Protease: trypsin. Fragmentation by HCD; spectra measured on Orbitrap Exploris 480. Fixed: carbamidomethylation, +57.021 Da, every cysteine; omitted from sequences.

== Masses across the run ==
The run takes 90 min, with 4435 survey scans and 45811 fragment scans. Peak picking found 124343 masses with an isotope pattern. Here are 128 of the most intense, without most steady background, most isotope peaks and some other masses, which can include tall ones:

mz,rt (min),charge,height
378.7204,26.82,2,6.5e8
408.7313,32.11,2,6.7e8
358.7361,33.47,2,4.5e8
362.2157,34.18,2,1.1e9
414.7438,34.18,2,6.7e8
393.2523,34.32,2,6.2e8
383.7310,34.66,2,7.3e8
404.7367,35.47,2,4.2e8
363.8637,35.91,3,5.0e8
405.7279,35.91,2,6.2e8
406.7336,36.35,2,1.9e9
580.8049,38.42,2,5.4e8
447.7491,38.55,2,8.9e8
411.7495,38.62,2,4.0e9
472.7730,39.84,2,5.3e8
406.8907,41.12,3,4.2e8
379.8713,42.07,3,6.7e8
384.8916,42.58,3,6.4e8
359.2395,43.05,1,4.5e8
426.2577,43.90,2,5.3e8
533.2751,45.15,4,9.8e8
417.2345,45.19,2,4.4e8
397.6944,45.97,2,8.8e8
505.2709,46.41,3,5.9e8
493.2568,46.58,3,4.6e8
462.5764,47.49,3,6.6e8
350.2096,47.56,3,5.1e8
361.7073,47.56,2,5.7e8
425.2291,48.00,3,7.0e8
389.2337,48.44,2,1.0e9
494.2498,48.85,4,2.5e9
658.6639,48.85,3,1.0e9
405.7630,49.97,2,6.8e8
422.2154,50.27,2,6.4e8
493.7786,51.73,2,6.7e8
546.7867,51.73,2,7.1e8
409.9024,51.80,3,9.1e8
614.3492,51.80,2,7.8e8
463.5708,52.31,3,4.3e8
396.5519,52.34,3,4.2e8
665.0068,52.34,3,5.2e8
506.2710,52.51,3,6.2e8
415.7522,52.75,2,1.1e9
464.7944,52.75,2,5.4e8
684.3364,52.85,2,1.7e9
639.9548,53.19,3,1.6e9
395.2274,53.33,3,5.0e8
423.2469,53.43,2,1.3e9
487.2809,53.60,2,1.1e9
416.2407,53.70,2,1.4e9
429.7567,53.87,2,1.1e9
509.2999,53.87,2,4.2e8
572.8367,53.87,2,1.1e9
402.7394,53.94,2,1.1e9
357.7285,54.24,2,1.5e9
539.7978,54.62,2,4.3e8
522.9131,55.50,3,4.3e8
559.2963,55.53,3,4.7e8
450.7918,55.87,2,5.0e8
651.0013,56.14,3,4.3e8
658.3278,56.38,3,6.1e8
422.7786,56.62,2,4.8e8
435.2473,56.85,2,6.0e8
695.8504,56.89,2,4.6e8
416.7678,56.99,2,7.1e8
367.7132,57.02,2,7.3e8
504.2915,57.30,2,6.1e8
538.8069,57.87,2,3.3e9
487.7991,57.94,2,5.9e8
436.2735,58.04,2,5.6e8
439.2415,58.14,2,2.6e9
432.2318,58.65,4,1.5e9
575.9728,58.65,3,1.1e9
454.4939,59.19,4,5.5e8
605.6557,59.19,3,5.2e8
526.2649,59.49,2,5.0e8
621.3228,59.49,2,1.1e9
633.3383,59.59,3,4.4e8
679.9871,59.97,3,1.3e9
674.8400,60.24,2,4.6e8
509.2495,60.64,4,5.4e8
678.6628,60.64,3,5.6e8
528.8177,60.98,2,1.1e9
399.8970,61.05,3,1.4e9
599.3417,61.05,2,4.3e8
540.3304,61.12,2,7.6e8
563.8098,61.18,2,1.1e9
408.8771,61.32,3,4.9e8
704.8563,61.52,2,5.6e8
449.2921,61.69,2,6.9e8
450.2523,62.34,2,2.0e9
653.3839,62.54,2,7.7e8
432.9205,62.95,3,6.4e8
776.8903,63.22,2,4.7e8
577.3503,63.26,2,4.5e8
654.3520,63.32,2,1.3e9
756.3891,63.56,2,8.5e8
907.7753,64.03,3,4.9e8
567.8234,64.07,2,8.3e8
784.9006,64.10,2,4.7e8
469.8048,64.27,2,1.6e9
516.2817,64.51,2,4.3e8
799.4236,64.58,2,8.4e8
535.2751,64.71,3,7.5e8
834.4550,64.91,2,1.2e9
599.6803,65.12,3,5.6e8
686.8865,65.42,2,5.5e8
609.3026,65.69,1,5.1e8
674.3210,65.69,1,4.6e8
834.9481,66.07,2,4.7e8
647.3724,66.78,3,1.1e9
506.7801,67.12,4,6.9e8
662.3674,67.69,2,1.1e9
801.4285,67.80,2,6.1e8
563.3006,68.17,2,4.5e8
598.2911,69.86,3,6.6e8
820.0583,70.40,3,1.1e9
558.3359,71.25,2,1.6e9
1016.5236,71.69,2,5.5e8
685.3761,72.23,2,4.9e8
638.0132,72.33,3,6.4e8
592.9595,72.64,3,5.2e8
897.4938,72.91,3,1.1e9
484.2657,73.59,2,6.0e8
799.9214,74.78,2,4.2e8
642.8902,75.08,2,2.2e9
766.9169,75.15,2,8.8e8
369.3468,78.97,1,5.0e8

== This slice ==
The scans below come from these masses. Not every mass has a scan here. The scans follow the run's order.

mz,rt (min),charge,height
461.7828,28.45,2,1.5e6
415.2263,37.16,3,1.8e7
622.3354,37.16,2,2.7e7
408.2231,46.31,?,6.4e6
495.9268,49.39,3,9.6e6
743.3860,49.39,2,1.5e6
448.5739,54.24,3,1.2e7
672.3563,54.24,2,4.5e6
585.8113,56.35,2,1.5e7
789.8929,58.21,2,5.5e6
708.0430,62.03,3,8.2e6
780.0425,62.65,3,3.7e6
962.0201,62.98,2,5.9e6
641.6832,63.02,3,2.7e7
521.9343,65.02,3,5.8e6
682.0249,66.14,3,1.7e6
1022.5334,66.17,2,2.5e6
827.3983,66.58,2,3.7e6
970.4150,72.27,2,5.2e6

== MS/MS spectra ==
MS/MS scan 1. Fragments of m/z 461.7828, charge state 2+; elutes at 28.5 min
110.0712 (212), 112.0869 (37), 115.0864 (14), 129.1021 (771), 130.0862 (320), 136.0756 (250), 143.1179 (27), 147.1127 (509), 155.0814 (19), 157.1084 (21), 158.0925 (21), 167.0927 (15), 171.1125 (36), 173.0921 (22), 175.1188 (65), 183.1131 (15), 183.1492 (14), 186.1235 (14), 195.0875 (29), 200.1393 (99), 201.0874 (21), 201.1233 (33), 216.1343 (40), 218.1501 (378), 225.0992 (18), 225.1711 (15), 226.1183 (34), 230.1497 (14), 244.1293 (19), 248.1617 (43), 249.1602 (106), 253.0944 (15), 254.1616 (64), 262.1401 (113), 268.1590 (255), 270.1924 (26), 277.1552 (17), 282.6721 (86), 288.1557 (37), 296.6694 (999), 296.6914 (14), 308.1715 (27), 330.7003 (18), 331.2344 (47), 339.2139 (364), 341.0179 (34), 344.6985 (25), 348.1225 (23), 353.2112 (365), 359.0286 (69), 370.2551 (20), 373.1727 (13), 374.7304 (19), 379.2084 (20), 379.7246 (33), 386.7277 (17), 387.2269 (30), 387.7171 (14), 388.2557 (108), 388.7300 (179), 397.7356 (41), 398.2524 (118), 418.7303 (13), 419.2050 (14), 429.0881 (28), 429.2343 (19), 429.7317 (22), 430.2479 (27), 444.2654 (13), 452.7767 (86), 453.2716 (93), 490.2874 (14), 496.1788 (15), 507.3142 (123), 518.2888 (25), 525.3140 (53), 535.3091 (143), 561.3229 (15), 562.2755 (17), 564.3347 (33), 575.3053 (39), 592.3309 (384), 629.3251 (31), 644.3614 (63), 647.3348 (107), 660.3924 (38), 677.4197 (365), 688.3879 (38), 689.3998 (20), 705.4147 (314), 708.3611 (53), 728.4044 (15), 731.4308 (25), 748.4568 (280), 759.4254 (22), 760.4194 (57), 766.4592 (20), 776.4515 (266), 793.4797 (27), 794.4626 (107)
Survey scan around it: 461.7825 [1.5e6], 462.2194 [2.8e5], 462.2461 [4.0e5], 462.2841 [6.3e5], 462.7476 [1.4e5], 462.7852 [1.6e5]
Fragment annotation:
y1: 147.1127
y2: 218.1501
y3: 331.2344
y4: 388.2557
y5: 525.3140
y7: 766.4592
b2: 270.1924
b3: 398.2524
b4: 535.3091
b4++: 268.1590
b5: 592.3309
b5++: 296.6694
b6: 705.4147
b6++: 353.2112
b7: 776.4515
b7++: 388.7300
y1-H2O: 129.1021
y1-NH3: 130.0862
y2-H2O: 200.1393
y2-NH3: 201.1233
b4-NH3: 518.2888
b5-NH3: 575.3053
b5-NH3++: 288.1557
b6-NH3: 688.3879
b6-NH3++: 344.6985
b7-NH3: 759.4254
b7-H2O++: 379.7246
a3: 370.2551
a4: 507.3142
a5: 564.3347
a6: 677.4197
a7: 748.4568
parent-H2O++: 452.7767
parent-NH3++: 453.2716
int(GL-CO): 143.1179
int(HG-CO): 167.0927
int(GL): 171.1125
int(HG): 195.0875
int(HGL): 308.1715
int(LQH): 379.2084
imm H: 110.0712
imm R-NH3: 112.0869
Assignment: RLQHGLAK (0.99)

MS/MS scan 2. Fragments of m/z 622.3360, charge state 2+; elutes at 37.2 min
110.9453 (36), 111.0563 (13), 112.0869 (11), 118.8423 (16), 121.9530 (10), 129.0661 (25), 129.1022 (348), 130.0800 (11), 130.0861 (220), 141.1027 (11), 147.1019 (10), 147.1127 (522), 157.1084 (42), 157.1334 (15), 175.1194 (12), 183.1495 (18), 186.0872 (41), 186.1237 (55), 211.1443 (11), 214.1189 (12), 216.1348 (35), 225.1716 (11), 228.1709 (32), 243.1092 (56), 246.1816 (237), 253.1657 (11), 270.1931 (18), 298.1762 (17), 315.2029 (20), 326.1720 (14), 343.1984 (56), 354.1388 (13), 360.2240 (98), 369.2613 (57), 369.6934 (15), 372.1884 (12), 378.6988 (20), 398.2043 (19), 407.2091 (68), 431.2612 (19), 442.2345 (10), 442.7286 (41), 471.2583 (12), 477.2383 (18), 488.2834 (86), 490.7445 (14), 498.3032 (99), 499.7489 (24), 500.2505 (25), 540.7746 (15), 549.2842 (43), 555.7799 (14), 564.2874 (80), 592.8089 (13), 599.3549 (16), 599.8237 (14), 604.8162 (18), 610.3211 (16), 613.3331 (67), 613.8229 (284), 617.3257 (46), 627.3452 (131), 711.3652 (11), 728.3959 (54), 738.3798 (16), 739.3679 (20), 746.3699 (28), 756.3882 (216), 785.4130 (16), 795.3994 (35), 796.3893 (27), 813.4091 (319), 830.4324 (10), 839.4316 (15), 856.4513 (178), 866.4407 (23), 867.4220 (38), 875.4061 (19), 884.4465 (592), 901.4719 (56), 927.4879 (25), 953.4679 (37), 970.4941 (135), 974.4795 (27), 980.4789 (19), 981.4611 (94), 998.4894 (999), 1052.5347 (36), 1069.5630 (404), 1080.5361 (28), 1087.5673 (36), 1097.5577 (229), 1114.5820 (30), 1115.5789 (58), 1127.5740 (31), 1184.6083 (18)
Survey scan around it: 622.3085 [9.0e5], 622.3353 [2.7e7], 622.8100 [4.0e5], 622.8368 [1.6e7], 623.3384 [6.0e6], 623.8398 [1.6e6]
Fragment annotation:
y1: 147.1127
y2: 246.1816
y3: 360.2240
y4: 431.2612
y5: 488.2834
y6: 617.3257
y7: 746.3699
y8: 875.4061
y9: 974.4795
y10: 1087.5673
b2: 270.1931
b3: 369.2613
b4: 498.3032
b5: 627.3452
b6: 756.3882
b6++: 378.6988
b7: 813.4091
b7++: 407.2091
b8: 884.4465
b8++: 442.7286
b9: 998.4894
b9++: 499.7489
b10: 1097.5577
b10++: 549.2842
y1-H2O: 129.1022
y1-NH3: 130.0861
y2-H2O: 228.1709
y3-NH3: 343.1984
y5-NH3: 471.2583
y10-H2O: 1069.5630
b2-NH3: 253.1657
b5-NH3: 610.3211
b6-H2O: 738.3798
b6-NH3: 739.3679
b6-H2O++: 369.6934
b7-H2O: 795.3994
b7-NH3: 796.3893
b7-H2O++: 398.2043
b8-H2O: 866.4407
b8-NH3: 867.4220
b9-H2O: 980.4789
b9-NH3: 981.4611
b9-H2O++: 490.7445
b10-NH3: 1080.5361
b10-NH3++: 540.7746
a5: 599.3549
a6: 728.3959
a7: 785.4130
a8: 856.4513
a9: 970.4941
parent-H2O++: 613.3331
parent-NH3++: 613.8229
int(GA): 129.0661
int(AN): 186.0872
int(NV-CO): 186.1237
int(NV): 214.1189
int(GAN): 243.1092
imm R-NH3: 112.0869
b9++ isotope: 500.2505
Assignment: RLVEEEGANVK (0.99)

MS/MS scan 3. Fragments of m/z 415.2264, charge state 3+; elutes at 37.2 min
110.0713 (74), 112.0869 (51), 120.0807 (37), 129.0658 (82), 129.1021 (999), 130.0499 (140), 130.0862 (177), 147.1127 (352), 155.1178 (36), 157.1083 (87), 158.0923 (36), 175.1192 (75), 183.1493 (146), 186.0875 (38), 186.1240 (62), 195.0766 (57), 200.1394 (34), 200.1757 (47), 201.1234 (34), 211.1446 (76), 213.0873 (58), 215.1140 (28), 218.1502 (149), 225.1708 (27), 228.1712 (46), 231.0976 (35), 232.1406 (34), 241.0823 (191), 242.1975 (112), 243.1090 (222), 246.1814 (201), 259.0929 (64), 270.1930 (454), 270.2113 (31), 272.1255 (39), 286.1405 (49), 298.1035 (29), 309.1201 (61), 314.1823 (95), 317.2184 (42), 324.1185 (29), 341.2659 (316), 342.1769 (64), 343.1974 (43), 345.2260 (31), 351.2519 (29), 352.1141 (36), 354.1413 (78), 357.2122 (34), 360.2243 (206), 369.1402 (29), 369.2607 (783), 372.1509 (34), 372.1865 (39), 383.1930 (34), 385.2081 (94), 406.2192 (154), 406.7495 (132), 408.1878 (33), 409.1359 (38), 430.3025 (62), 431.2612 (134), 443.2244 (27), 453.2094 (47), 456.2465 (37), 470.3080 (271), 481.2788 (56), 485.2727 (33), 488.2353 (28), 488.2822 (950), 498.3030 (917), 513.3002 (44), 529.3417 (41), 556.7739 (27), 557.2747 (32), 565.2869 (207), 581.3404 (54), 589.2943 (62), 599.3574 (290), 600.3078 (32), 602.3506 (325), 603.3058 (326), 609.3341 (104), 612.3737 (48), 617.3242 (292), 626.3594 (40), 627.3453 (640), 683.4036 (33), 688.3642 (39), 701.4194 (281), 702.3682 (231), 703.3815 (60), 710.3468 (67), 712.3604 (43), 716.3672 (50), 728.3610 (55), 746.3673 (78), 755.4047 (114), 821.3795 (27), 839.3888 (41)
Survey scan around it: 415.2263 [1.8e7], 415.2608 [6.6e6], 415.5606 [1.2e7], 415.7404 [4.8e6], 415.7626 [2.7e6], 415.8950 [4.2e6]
The same neutral mass as scan 2, at another charge and at about the same time. Recurring here: that scan's b5, y1, y2, y3, y4, y5, y6 and y7.
Fragment annotation:
y1: 147.1127
y2: 246.1814
y3: 360.2243
y4: 431.2612
y5: 488.2822
y6: 617.3242
y7: 746.3673
b2: 270.1930
b3: 369.2607
b4: 498.3030
b5: 627.3453
y1-H2O: 129.1021
y1-NH3: 130.0862
y3-NH3: 343.1974
y7-H2O: 728.3610
b3-H2O: 351.2519
b4-NH3: 481.2788
b5-H2O: 609.3341
a2: 242.1975
a3: 341.2659
a4: 470.3080
int(GA): 129.0658
int(AN-CO): 158.0923
int(AN): 186.0875
int(EE-CO): 231.0976
int(EE-H2O): 241.0823
int(GAN): 243.1090
int(EE): 259.0929
int(GANV): 342.1769
int(EGAN): 372.1509
imm R-NH3: 112.0869
Assignment: RLVEEEGANVK (0.99)
Another precursor seems to contribute: KVGDLVAK [z=2] - y2 218.1502, b2 228.1712, y3 317.2184, y4 430.3025, b5 513.3002, y6 602.3506, b6 612.3737, b7 683.4036, y7 701.4194

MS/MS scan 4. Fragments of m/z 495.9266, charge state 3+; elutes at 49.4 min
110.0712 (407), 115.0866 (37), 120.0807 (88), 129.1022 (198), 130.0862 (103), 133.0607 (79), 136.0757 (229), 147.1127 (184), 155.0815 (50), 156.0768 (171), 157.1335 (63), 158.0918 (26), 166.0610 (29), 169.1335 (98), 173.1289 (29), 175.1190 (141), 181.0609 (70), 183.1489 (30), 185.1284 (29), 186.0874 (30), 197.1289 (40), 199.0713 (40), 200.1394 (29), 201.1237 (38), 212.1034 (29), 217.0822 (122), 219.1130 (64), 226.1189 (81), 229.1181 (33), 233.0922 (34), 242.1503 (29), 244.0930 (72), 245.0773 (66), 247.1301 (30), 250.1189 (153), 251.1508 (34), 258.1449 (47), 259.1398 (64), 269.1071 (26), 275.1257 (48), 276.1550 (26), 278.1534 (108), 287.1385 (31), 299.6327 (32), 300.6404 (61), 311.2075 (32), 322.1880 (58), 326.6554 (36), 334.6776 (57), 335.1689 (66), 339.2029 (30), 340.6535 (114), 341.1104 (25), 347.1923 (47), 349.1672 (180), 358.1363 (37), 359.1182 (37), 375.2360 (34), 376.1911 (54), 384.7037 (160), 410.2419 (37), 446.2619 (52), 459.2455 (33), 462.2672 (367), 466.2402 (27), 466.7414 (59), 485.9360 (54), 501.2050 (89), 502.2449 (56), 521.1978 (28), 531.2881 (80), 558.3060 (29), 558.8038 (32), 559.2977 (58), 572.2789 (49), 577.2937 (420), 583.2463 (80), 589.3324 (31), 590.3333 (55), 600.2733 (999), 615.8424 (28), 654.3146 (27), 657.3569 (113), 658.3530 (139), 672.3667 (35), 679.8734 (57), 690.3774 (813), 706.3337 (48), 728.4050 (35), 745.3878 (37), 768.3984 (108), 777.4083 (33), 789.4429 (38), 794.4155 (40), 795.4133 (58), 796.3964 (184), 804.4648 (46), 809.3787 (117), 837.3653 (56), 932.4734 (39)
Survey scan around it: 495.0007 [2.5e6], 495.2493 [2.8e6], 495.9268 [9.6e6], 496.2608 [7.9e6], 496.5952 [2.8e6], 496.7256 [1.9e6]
Fragment annotation:
y1: 175.1190
y3: 375.2360
y4: 462.2672
y5: 577.2937
y6: 690.3774
y7: 789.4429
b5: 600.2733
b5++: 300.6404
b6++: 349.1672
b7: 796.3964
y1-NH3: 158.0918
y2-NH3: 259.1398
y6-H2O: 672.3667
b5-NH3: 583.2463
b6-NH3++: 340.6535
a5: 572.2789
a7: 768.3984
int(DRDN): 501.2050
Assignment: VDRDNPVIDSVTR (0.99)

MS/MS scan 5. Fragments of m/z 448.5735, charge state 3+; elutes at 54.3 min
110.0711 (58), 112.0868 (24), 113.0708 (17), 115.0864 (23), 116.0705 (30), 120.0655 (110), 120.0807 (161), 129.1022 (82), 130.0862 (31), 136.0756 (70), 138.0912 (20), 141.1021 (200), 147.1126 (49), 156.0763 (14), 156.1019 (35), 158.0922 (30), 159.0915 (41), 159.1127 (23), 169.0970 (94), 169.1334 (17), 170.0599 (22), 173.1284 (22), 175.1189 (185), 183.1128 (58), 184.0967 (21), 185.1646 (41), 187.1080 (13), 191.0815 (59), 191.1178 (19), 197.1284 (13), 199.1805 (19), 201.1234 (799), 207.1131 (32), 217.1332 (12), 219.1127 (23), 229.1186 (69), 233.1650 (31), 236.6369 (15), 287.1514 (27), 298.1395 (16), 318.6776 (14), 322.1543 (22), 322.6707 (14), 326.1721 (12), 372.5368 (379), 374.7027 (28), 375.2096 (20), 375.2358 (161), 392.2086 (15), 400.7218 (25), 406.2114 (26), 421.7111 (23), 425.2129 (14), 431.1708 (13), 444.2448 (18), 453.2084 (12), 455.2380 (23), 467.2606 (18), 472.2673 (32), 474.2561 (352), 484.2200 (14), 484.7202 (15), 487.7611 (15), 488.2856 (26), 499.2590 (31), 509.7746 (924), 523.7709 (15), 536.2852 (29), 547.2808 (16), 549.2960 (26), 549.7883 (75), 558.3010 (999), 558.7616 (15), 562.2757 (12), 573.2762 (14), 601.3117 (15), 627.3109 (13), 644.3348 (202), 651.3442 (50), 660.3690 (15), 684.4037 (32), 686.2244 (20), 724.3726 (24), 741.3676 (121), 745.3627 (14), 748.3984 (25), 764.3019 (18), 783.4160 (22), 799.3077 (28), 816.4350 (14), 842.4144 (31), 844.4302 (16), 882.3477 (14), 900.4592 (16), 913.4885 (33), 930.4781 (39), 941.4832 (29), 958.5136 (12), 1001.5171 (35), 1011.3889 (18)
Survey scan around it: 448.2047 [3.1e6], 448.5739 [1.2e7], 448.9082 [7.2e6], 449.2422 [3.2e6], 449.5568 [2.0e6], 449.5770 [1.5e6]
Fragment annotation:
y1: 175.1189
y3: 375.2358
y5: 547.2808
y6: 644.3348
y6++: 322.6707
y7++: 400.7218
y8++: 474.2561
y9++: 509.7746
y10++: 558.3010
y10+++: 372.5368
b2: 229.1186
b3: 326.1721
y1-NH3: 158.0922
y6-NH3: 627.3109
y7-NH3: 783.4160
y7-NH3++: 392.2086
y8-NH3: 930.4781
y9-NH3: 1001.5171
y10-H2O++: 549.2960
y10-NH3++: 549.7883
a2: 201.1234
int(PA-CO): 141.1021
int(PA): 169.0970
int(AF-CO): 191.1178
int(AF): 219.1127
int(PAFR): 472.2673
imm R-NH3: 112.0868
imm F: 120.0807
Assignment: DLPAFRPGDTVR (0.99)

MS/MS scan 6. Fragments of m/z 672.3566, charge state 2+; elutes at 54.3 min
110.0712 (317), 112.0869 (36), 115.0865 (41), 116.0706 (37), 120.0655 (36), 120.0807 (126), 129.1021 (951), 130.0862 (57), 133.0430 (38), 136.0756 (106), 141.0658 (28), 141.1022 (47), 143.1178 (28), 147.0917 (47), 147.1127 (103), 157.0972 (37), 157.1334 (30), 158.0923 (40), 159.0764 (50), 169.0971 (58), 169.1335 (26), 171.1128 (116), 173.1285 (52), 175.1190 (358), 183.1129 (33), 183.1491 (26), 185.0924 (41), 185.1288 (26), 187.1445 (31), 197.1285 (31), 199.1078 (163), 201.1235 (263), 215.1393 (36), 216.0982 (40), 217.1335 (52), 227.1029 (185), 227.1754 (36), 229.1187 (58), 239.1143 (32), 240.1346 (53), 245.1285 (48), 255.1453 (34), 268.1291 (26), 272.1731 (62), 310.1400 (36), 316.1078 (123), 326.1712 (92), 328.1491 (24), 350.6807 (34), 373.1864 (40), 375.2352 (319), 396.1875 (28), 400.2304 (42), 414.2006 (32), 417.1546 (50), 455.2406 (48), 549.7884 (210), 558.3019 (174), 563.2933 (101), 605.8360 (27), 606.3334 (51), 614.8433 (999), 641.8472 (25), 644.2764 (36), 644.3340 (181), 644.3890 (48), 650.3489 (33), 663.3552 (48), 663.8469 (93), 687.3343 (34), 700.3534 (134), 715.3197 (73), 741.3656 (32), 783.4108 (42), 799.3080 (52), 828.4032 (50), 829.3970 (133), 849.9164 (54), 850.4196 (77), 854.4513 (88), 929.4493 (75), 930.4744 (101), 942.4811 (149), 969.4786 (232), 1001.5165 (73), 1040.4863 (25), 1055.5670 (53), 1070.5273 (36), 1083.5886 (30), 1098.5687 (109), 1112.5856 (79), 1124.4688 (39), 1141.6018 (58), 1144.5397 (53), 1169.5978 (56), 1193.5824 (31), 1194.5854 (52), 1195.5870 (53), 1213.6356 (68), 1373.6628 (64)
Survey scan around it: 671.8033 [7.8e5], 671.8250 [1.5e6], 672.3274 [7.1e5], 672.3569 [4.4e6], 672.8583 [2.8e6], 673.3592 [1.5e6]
The same neutral mass as scan 5, at another charge and at about the same time. The peaks in common include scan 5's b2, b3, y1, y3, y6 and y10++.
Fragment annotation:
y1: 175.1190
y3: 375.2352
y6: 644.3340
y10++: 558.3019
y11++: 614.8433
b2: 229.1187
b3: 326.1712
b8: 854.4513
b9: 969.4786
b10: 1070.5273
b11: 1169.5978
y1-NH3: 158.0923
y7-NH3: 783.4108
y8-NH3: 930.4744
y9-NH3: 1001.5165
y10-NH3: 1098.5687
y10-NH3++: 549.7884
y11-H2O++: 605.8360
y11-NH3++: 606.3334
a2: 201.1235
a11: 1141.6018
parent-H2O++: 663.3552
parent-NH3++: 663.8469
int(PA-CO): 141.1022
int(PA): 169.0971
imm R-NH3: 112.0869
imm F: 120.0807
Assignment: DLPAFRPGDTVR (0.99)

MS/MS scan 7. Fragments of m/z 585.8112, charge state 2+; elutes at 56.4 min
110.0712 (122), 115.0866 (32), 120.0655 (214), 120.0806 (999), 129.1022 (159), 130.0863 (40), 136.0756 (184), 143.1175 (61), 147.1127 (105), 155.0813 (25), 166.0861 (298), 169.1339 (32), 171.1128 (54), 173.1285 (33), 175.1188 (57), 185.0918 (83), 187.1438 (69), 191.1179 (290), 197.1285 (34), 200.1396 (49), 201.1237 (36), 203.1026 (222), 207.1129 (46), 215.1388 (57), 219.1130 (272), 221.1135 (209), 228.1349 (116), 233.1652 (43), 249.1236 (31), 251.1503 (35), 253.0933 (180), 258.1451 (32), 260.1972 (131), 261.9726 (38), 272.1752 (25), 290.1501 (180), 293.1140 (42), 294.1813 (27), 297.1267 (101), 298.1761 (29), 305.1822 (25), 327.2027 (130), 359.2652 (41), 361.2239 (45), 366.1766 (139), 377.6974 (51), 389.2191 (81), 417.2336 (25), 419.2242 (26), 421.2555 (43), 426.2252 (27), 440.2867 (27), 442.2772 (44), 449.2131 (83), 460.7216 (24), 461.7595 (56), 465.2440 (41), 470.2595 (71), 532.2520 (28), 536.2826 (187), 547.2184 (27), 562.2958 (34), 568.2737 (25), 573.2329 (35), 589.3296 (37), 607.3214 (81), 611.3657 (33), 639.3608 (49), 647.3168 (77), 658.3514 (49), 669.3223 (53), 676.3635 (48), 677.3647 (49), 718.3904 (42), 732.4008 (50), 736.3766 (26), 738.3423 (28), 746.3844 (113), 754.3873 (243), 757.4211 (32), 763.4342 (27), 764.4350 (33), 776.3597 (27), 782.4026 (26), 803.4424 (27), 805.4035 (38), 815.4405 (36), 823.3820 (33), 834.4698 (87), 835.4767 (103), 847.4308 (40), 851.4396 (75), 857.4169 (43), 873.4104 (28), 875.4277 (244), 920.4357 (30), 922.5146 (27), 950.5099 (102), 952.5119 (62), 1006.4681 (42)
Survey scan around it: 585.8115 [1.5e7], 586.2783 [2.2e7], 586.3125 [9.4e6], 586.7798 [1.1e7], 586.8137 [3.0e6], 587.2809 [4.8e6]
Fragment annotation:
y1: 120.0655
y2: 221.1135
y4: 417.2336
y6: 669.3223
y7: 782.4026
y9: 952.5119
b2: 219.1130
b3: 290.1501
b4: 389.2191
b6: 639.3608
b7: 754.3873
b7++: 377.6974
b8: 851.4396
b8++: 426.2252
b9: 950.5099
y2-H2O: 203.1026
b7-H2O: 736.3766
a2: 191.1179
a4: 361.2239
a6: 611.3657
a9: 922.5146
int(AV-CO): 143.1175
int(PV-CO): 169.1339
int(AV): 171.1128
int(VT-CO): 173.1285
int(PV): 197.1285
int(VT): 201.1237
int(IH): 251.1503
int(HD): 253.0933
int(PVT): 298.1761
int(IHD): 366.1766
int(AVIH): 421.2555
int(HDPV): 449.2131
int(VIHD): 465.2440
imm H: 110.0712
imm F: 120.0806
Assignment: FAAVIHDPVTT (0.99)

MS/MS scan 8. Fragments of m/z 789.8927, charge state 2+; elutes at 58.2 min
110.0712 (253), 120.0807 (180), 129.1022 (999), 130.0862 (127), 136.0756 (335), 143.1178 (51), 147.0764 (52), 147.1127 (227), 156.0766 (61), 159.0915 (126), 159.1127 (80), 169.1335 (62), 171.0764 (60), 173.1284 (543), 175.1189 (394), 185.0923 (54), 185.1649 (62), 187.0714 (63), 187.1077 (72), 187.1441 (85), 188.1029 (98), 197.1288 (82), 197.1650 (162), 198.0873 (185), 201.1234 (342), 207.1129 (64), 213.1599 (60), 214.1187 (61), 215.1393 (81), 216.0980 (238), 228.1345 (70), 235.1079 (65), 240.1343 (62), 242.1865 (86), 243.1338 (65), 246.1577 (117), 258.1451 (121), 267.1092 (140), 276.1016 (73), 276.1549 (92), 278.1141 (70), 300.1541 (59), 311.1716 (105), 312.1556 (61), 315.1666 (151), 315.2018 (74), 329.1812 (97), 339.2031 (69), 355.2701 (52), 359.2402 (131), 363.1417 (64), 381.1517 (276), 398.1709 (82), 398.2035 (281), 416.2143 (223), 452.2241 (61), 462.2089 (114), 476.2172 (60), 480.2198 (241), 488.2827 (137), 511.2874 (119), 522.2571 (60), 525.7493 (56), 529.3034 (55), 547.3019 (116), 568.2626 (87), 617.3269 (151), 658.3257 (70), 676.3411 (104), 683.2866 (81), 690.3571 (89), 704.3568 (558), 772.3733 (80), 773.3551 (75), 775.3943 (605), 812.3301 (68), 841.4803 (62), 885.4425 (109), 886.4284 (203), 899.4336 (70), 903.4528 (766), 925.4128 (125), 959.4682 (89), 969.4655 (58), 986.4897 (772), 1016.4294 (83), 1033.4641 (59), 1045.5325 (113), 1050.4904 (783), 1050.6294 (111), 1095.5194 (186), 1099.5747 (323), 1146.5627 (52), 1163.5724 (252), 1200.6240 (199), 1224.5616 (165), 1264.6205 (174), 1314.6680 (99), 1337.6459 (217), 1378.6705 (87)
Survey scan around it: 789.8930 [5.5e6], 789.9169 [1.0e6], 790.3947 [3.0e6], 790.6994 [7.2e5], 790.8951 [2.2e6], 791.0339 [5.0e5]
Fragment annotation:
y1: 175.1189
y2: 246.1577
y3: 359.2402
y4: 488.2827
y5: 617.3269
y6: 704.3568
y7: 775.3943
y8: 903.4528
y9: 1050.4904
y9++: 525.7493
y10: 1163.5724
y11: 1264.6205
y12: 1378.6705
b2: 201.1234
b3: 315.1666
b4: 416.2143
b5: 529.3034
y8-H2O: 885.4425
y8-NH3: 886.4284
y9-CH4SO: 986.4897
y9-NH3: 1033.4641
y10-CH4SO: 1099.5747
y11-CH4SO: 1200.6240
y12-CH4SO: 1314.6680
b4-H2O: 398.2035
b5-H2O: 511.2874
b6-H2O: 658.3257
a2: 173.1284
int(TL-CO): 187.1441
int(NT-CO): 188.1029
int(TL-H2O): 197.1288
int(NT-H2O): 198.0873
int(TL): 215.1393
int(NT): 216.0980
int(LN): 228.1345
int(EL): 243.1338
int(M[Oxidation]Q): 276.1016
int(LNT-H2O): 311.1716
int(LNT): 329.1812
int(NTLM[Oxidation]): 476.2172
Assignment: SLNTLM[Oxidation]QASEELAR (0.99)

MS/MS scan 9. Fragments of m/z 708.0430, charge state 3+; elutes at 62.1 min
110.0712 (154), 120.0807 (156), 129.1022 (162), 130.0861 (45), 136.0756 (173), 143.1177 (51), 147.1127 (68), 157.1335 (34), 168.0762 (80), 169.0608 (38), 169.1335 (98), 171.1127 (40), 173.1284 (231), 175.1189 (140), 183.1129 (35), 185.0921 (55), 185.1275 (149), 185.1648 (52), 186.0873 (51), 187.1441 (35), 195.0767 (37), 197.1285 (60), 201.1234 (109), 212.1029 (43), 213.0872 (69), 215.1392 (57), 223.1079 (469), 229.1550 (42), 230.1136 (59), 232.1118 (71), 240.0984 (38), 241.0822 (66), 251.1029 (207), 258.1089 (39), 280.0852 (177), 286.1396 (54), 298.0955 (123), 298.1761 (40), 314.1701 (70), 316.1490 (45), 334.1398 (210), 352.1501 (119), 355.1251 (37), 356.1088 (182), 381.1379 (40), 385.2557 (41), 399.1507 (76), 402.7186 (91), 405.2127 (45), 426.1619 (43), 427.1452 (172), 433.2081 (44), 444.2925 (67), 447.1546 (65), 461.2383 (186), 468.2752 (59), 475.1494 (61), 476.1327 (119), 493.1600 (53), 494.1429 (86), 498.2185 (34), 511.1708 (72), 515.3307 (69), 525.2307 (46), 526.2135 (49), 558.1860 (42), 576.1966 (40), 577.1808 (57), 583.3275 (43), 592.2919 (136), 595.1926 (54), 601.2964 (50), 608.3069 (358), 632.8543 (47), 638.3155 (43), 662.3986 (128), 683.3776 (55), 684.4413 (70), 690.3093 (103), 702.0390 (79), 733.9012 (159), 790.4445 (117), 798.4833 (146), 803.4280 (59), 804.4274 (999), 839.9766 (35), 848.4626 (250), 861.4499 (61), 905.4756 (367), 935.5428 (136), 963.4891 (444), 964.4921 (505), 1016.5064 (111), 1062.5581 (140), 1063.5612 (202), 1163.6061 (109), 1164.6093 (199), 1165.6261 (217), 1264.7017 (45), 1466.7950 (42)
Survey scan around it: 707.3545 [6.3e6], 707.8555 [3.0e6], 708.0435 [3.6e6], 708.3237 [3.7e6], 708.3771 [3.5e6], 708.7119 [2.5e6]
Fragment annotation:
y2: 229.1550
y3: 385.2557
y6: 684.4413
y7: 798.4833
y8: 935.5428
y8++: 468.2752
y10: 1165.6261
y11: 1264.7017
y11++: 632.8543
y12++: 683.3776
y13: 1466.7950
y13++: 733.9012
y14++: 790.4445
y15++: 839.9766
b2: 258.1089
b2-H2O: 240.0984
b2-NH3: 241.0822
b3-H2O: 355.1251
b3-NH3: 356.1088
b4-H2O: 426.1619
b4-NH3: 427.1452
b5-H2O: 525.2307
b5-NH3: 526.2135
b6-H2O: 638.3155
a2: 230.1136
parent-H2O+++: 702.0390
imm H: 110.0712
Assignment: QEDAVITTVTEHNSVLRPL (0.99)

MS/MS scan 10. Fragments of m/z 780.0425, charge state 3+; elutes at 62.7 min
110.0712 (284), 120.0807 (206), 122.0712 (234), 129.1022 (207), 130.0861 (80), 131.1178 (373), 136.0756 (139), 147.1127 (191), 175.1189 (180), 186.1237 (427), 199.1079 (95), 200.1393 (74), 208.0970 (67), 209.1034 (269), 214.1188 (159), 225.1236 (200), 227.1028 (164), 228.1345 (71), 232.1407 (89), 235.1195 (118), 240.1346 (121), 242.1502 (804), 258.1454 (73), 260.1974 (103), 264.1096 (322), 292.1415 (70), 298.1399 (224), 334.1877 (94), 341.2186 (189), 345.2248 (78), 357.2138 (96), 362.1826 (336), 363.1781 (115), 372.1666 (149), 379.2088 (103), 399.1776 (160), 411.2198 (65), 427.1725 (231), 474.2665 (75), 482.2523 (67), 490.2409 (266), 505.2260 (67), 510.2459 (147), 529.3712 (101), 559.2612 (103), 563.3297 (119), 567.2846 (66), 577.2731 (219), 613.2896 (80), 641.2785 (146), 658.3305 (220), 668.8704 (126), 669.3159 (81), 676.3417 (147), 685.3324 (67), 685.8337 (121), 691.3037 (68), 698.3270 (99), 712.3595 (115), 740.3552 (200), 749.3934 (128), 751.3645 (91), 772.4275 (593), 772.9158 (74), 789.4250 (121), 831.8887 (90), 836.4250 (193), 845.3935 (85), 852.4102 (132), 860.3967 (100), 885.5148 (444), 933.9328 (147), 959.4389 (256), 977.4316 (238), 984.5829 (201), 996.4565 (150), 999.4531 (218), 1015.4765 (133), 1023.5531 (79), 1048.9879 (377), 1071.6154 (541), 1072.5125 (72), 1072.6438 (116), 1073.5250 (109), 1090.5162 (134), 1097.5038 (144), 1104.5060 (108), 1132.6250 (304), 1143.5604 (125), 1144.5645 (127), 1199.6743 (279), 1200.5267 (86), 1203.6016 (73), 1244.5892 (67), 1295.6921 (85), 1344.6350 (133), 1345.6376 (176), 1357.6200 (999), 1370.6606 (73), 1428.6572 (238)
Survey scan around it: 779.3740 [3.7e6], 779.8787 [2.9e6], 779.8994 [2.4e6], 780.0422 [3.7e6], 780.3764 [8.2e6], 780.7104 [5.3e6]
Fragment annotation:
y1: 175.1189
y4: 563.3297
y6: 749.3934
y7: 836.4250
y8: 996.4565
y9: 1097.5038
y11: 1357.6200
y12: 1428.6572
y14++: 831.8887
y15++: 860.3967
y16++: 933.9328
y17++: 999.4531
y18++: 1048.9879
b2: 242.1502
b3: 341.2186
b6: 676.3417
y19-NH3++: 1104.5060
b2-NH3: 225.1236
int(GPH): 292.1415
int(GPHA): 363.1781
imm H: 110.0712
imm F: 120.0807
imm Y: 136.0756
Assignment: IQVMFGPHAPYTCSGEFLQR (0.99)

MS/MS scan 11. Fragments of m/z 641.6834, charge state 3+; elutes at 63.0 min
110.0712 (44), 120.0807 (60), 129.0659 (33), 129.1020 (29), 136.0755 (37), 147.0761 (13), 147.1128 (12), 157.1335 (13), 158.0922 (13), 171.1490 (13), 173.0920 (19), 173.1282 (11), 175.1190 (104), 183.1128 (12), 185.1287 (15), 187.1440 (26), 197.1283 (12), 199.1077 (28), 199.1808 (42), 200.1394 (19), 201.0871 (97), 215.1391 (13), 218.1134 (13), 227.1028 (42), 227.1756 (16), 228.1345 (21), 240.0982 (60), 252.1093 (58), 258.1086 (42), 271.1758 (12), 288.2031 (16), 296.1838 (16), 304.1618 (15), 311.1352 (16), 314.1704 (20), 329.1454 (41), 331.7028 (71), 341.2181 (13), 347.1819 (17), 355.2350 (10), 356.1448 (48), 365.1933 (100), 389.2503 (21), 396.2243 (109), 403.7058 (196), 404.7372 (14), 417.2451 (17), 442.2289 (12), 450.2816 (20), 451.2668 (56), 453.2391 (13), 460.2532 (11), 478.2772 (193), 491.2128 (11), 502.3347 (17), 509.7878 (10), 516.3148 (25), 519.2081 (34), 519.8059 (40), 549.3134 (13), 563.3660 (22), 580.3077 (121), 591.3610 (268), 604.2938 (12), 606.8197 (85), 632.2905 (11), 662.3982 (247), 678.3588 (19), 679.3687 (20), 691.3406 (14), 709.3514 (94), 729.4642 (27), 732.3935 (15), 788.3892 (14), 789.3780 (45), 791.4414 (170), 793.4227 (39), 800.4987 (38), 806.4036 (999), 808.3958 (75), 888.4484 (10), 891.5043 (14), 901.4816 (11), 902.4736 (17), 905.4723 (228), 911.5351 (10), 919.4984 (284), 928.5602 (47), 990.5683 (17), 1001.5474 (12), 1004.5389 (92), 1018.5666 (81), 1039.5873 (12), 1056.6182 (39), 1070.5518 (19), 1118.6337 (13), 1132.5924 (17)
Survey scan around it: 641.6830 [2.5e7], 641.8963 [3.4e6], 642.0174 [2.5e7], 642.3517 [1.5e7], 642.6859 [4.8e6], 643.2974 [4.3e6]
Fragment annotation:
y1: 175.1190
y2: 288.2031
y3: 451.2668
y4: 580.3077
y5: 709.3514
y6: 806.4036
y6++: 403.7058
y7: 905.4723
y7++: 453.2391
y8: 1004.5389
y9: 1132.5924
b2: 252.1093
b3: 365.1933
b4: 478.2772
b5: 591.3610
b5++: 296.1838
b6: 662.3982
b6++: 331.7028
b7: 791.4414
b7++: 396.2243
b8: 919.4984
b8++: 460.2532
b9: 1018.5666
b9++: 509.7878
y1-NH3: 158.0922
y2-NH3: 271.1758
y5-H2O: 691.3406
y6-H2O: 788.3892
y6-NH3: 789.3780
y7-NH3: 888.4484
b3-H2O: 347.1819
b8-H2O: 901.4816
b8-NH3: 902.4736
b9-NH3: 1001.5474
a4: 450.2816
a5: 563.3660
a8: 891.5043
a9: 990.5683
int(IA-CO): 157.1335
int(AE-CO): 173.0920
int(IA): 185.1287
int(VP): 197.1283
int(PE-CO): 199.1077
int(II-CO): 199.1808
int(NI-CO): 200.1394
int(AE): 201.0871
int(PE): 227.1028
int(II): 227.1756
int(NI): 228.1345
int(EQ-H2O): 240.0982
int(EQ): 258.1086
int(AEQ-H2O): 311.1352
int(IAE): 314.1704
int(AEQ): 329.1454
int(NII): 341.2181
int(PEE): 356.1448
int(IAEQ): 442.2289
int(PEEY): 519.2081
int(PEEYL): 632.2905
imm H: 110.0712
imm Y: 136.0755
Assignment: HNIIIAEQVVPEEYLR (0.99)

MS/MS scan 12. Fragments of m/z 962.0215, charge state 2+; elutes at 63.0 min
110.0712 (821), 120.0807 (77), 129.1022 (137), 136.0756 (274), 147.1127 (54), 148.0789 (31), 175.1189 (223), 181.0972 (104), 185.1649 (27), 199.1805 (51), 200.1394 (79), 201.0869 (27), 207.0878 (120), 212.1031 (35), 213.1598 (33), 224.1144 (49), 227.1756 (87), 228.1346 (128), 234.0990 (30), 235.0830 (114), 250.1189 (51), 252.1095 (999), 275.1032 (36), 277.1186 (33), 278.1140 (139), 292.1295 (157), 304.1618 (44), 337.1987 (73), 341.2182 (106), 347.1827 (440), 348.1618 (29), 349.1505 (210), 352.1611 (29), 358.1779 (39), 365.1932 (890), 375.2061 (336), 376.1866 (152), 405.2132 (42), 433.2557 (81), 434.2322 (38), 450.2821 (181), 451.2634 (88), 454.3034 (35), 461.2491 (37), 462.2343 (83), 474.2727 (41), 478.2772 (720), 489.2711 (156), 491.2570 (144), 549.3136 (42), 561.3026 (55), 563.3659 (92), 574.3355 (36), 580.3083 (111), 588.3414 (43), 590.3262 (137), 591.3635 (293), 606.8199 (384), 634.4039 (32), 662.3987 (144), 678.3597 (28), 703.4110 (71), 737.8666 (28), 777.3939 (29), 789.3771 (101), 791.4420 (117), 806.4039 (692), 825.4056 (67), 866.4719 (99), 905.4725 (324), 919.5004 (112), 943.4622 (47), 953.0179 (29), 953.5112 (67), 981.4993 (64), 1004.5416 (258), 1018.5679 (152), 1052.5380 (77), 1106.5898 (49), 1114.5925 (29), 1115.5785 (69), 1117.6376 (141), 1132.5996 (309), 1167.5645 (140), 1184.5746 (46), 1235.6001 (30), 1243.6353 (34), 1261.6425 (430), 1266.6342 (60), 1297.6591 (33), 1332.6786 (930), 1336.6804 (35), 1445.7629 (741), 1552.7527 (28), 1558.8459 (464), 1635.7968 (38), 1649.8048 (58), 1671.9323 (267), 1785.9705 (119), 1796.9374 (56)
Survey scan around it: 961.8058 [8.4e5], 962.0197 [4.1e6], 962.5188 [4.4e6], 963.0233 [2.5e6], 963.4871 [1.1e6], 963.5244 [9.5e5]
Same neutral mass as scan 11, at another charge and at about the same time. The peaks in common include that scan's b9, y1, y3, y4, y6, y7, y8 and y9.
Fragment annotation:
y1: 175.1189
y3: 451.2634
y4: 580.3083
y6: 806.4039
y7: 905.4725
y8: 1004.5416
y9: 1132.5996
y10: 1261.6425
y11: 1332.6786
y12: 1445.7629
y13: 1558.8459
y14: 1671.9323
y15: 1785.9705
b2: 252.1095
b3: 365.1932
b4: 478.2772
b5: 591.3635
b6: 662.3987
b7: 791.4420
b8: 919.5004
b9: 1018.5679
b10: 1117.6376
y3-H2O: 433.2557
y6-NH3: 789.3771
y9-H2O: 1114.5925
y9-NH3: 1115.5785
y10-H2O: 1243.6353
b2-H2O: 234.0990
b2-NH3: 235.0830
b3-H2O: 347.1827
b4-NH3: 461.2491
b5-NH3: 574.3355
a2: 224.1144
a3: 337.1987
a4: 450.2821
a5: 563.3659
a6: 634.4039
parent-H2O++: 953.0179
parent-NH3++: 953.5112
int(II-CO): 199.1805
int(NI-CO): 200.1394
int(AE): 201.0869
int(II): 227.1756
int(NI): 228.1346
int(NII): 341.2182
int(NIII): 454.3034
imm H: 110.0712
imm Y: 136.0756
Assignment: HNIIIAEQVVPEEYLR (0.99)

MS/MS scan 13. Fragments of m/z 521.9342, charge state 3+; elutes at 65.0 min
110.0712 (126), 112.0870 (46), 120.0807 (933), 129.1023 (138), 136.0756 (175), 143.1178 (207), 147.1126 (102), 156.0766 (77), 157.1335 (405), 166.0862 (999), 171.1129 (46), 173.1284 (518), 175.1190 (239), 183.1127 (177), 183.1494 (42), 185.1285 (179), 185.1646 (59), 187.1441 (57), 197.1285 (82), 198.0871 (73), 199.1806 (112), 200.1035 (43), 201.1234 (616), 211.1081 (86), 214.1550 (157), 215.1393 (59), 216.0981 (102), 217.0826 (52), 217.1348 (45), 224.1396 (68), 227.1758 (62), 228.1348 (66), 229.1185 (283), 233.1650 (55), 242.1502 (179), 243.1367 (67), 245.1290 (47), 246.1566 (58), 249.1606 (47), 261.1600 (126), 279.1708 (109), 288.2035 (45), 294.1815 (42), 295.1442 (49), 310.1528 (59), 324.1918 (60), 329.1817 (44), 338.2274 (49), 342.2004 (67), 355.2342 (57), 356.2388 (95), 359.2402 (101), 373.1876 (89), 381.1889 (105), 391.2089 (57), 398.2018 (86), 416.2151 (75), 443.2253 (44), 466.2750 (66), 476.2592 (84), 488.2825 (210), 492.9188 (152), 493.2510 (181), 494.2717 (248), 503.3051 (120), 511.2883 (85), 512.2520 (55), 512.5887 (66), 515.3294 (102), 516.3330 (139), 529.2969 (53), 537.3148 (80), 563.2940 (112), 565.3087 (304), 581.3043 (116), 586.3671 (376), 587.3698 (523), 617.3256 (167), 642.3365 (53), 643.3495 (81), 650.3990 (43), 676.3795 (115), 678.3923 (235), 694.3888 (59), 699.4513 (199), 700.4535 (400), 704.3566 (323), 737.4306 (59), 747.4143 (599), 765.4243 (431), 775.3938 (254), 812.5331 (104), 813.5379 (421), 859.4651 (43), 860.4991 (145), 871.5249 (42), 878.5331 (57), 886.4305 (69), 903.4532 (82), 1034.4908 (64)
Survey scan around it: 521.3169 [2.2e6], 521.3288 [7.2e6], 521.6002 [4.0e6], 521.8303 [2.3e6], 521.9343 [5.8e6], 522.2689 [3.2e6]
Fragment annotation:
y1: 175.1190
y2: 246.1566
y3: 359.2402
y4: 488.2825
y5: 617.3256
y6: 704.3566
y7: 775.3938
y8: 903.4532
y9: 1034.4908
b2: 201.1234
b4: 416.2151
b5: 529.2969
y8-NH3: 886.4305
y8-H2O++: 443.2253
b2-H2O: 183.1127
b4-H2O: 398.2018
b5-H2O: 511.2883
a2: 173.1284
int(LNT): 329.1817
int(LMQ): 373.1876
imm R-NH3: 112.0870
Assignment: SLNTLMQASEELAR at M+1 (0.99)

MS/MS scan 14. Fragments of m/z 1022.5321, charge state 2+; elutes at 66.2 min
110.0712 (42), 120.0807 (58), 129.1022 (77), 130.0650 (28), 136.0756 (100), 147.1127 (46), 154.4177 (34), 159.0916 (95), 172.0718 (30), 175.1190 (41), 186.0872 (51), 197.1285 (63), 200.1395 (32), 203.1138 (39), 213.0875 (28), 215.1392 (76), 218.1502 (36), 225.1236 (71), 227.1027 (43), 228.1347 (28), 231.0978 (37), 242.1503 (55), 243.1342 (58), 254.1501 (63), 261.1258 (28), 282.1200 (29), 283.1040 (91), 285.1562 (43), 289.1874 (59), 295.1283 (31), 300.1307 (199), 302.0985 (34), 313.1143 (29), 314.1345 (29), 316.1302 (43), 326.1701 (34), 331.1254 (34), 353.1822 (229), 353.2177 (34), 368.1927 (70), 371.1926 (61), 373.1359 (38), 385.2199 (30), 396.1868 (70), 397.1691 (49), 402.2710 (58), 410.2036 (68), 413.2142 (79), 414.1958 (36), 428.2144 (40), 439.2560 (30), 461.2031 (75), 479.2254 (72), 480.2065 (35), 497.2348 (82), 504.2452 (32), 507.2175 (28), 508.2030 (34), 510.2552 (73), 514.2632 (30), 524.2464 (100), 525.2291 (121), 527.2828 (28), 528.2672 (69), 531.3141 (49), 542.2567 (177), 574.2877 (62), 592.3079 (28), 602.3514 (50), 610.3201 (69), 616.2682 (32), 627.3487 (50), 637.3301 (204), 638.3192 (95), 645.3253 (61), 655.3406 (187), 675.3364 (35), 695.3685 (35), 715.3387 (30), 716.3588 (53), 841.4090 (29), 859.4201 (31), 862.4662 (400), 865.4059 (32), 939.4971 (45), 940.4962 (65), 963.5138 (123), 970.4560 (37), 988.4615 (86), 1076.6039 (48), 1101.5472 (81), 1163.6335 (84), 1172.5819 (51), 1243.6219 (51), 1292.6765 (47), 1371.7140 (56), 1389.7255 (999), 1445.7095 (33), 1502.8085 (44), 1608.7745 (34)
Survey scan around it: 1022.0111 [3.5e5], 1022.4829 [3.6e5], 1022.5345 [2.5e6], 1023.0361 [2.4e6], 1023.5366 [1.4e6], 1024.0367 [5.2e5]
Fragment annotation:
y1: 147.1127
y2: 218.1502
y3: 289.1874
y4: 402.2710
y5: 531.3141
y6: 602.3514
y8: 862.4662
y9: 963.5138
y10: 1076.6039
y11: 1163.6335
y12: 1292.6765
y13: 1389.7255
y13++: 695.3685
y14: 1502.8085
b2: 243.1342
b3: 371.1926
b4: 428.2144
b5: 542.2567
b6: 655.3406
y1-H2O: 129.1022
y2-H2O: 200.1395
y13-H2O: 1371.7140
b2-H2O: 225.1236
b3-H2O: 353.1822
b4-H2O: 410.2036
b5-H2O: 524.2464
b5-NH3: 525.2291
b6-H2O: 637.3301
b6-NH3: 638.3192
a2: 215.1392
a5: 514.2632
a6: 627.3487
int(GN): 172.0718
int(QG): 186.0872
int(PE): 227.1027
int(NI): 228.1347
int(LQ): 242.1503
int(PY): 261.1258
int(GNI): 285.1562
int(QGN): 300.1307
int(PES): 314.1345
int(LQGN): 413.2142
int(PYAE): 461.2031
int(PESLT): 528.2672
int(PYAEI): 574.2877
int(PYAEIA): 645.3253
imm Y: 136.0756
Assignment: ELQGNIPESLTPYAEIAAK (0.99)

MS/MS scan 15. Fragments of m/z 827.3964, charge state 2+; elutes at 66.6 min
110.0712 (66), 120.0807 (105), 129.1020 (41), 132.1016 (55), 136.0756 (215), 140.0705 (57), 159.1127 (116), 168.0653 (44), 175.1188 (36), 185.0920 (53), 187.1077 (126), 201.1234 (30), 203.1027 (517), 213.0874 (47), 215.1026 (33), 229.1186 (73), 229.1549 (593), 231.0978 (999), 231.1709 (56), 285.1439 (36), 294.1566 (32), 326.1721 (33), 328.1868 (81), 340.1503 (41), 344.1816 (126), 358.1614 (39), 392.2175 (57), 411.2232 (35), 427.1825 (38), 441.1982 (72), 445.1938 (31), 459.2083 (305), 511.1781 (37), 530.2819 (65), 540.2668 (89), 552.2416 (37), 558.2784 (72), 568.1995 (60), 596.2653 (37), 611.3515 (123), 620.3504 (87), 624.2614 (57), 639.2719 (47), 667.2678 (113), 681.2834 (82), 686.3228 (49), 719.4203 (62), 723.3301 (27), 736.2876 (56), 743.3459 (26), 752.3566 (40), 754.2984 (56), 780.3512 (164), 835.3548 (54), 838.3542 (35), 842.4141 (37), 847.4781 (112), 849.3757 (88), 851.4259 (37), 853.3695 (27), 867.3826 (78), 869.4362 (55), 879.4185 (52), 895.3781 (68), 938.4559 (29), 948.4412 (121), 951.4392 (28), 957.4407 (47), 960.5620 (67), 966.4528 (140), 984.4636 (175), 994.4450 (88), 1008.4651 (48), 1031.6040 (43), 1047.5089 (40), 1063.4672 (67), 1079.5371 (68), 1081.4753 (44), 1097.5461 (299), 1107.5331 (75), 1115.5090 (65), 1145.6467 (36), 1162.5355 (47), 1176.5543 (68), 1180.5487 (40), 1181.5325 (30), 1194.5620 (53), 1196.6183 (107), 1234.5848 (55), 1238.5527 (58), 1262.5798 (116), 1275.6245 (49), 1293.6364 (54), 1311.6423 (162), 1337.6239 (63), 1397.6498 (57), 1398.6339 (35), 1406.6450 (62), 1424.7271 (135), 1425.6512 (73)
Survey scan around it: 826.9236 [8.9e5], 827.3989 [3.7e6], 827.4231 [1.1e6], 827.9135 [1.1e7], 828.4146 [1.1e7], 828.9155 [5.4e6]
Fragment annotation:
y1: 132.1016
y2: 229.1549
y3: 392.2175
b2: 201.1234
b6: 686.3228
b7: 743.3459
b8: 842.4141
b9: 957.4407
b11: 1115.5090
b12: 1262.5798
b13: 1425.6512
a12: 1234.5848
a13: 1397.6498
imm H: 110.0712
imm F: 120.0807
imm Y: 136.0756
Assignment: LSSFNHGVDTGFYPL (0.99)

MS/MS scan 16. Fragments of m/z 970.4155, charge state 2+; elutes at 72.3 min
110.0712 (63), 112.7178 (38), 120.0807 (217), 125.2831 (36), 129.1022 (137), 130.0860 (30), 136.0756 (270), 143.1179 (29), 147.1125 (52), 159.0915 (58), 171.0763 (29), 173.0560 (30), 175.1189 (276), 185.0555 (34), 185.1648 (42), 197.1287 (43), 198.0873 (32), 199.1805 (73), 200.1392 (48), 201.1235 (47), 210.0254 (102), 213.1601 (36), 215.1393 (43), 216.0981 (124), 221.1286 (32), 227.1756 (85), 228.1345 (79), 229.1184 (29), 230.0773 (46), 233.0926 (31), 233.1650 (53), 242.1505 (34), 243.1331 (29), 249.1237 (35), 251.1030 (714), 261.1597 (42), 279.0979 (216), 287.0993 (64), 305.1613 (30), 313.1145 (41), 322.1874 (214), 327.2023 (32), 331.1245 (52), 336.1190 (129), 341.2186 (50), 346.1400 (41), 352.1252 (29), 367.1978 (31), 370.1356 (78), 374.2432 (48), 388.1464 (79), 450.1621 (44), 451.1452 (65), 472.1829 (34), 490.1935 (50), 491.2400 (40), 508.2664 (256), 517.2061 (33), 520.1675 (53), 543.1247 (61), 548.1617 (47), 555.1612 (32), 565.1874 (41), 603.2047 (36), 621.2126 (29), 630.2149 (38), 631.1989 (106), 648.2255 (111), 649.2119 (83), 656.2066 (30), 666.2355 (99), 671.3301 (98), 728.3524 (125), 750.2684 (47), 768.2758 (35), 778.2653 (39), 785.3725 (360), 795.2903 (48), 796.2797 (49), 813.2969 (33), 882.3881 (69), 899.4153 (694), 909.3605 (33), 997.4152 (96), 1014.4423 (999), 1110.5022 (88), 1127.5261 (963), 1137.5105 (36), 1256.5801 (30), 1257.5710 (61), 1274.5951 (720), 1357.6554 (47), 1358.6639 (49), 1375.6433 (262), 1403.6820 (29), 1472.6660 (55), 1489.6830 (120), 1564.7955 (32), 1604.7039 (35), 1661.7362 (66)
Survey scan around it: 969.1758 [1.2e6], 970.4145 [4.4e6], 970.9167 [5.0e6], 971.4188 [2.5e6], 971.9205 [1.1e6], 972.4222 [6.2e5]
Fragment annotation:
y1: 175.1189
y2: 322.1874
y3: 508.2664
y4: 671.3301
y5: 728.3524
y6: 785.3725
y7: 899.4153
y8: 1014.4423
y9: 1127.5261
y10: 1274.5951
y11: 1375.6433
y12: 1489.6830
y13: 1604.7039
y14: 1661.7362
b2: 279.0979
b3: 336.1190
b4: 451.1452
b5: 565.1874
b6: 666.2355
b7: 813.2969
y2-NH3: 305.1613
y3-NH3: 491.2400
y7-NH3: 882.3881
y8-NH3: 997.4152
y9-NH3: 1110.5022
y10-H2O: 1256.5801
y10-NH3: 1257.5710
y12-NH3: 1472.6660
b5-NH3: 548.1617
b6-H2O: 648.2255
b6-NH3: 649.2119
b7-H2O: 795.2903
b7-NH3: 796.2797
b8-NH3: 909.3605
a2: 251.1030
int(GD): 173.0560
int(NT-H2O): 198.0873
int(LD-CO): 201.1235
int(NT): 216.0981
int(TF-CO): 221.1286
int(LD): 229.1184
int(DN): 230.0773
int(FL-CO): 233.1650
int(TF): 249.1237
int(FL): 261.1597
int(GDN): 287.0993
int(DNT-H2O): 313.1145
int(DNT): 331.1245
int(GDNT): 388.1464
int(YGDN): 450.1621
imm F: 120.0807
imm Y: 136.0756
imm W: 159.0915
Assignment: DYGDNTFLDNGGYWFR (0.99)

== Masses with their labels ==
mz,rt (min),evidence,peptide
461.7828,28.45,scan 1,RLQHGLAK
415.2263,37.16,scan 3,RLVEEEGANVK
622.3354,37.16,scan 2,RLVEEEGANVK
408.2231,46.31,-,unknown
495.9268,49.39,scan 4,VDRDNPVIDSVTR
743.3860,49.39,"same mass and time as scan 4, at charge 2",VDRDNPVIDSVTR
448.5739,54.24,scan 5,DLPAFRPGDTVR
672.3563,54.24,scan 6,DLPAFRPGDTVR
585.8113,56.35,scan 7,FAAVIHDPVTT
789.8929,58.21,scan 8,SLNTLM[Oxidation]QASEELAR
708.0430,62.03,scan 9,QEDAVITTVTEHNSVLRPL
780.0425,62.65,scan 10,IQVMFGPHAPYTCSGEFLQR
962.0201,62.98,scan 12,HNIIIAEQVVPEEYLR
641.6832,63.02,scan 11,HNIIIAEQVVPEEYLR
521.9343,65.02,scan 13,SLNTLMQASEELAR at M+1
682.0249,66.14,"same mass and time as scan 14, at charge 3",ELQGNIPESLTPYAEIAAK
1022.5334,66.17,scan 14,ELQGNIPESLTPYAEIAAK
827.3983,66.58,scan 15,LSSFNHGVDTGFYPL
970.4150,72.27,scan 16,DYGDNTFLDNGGYWFR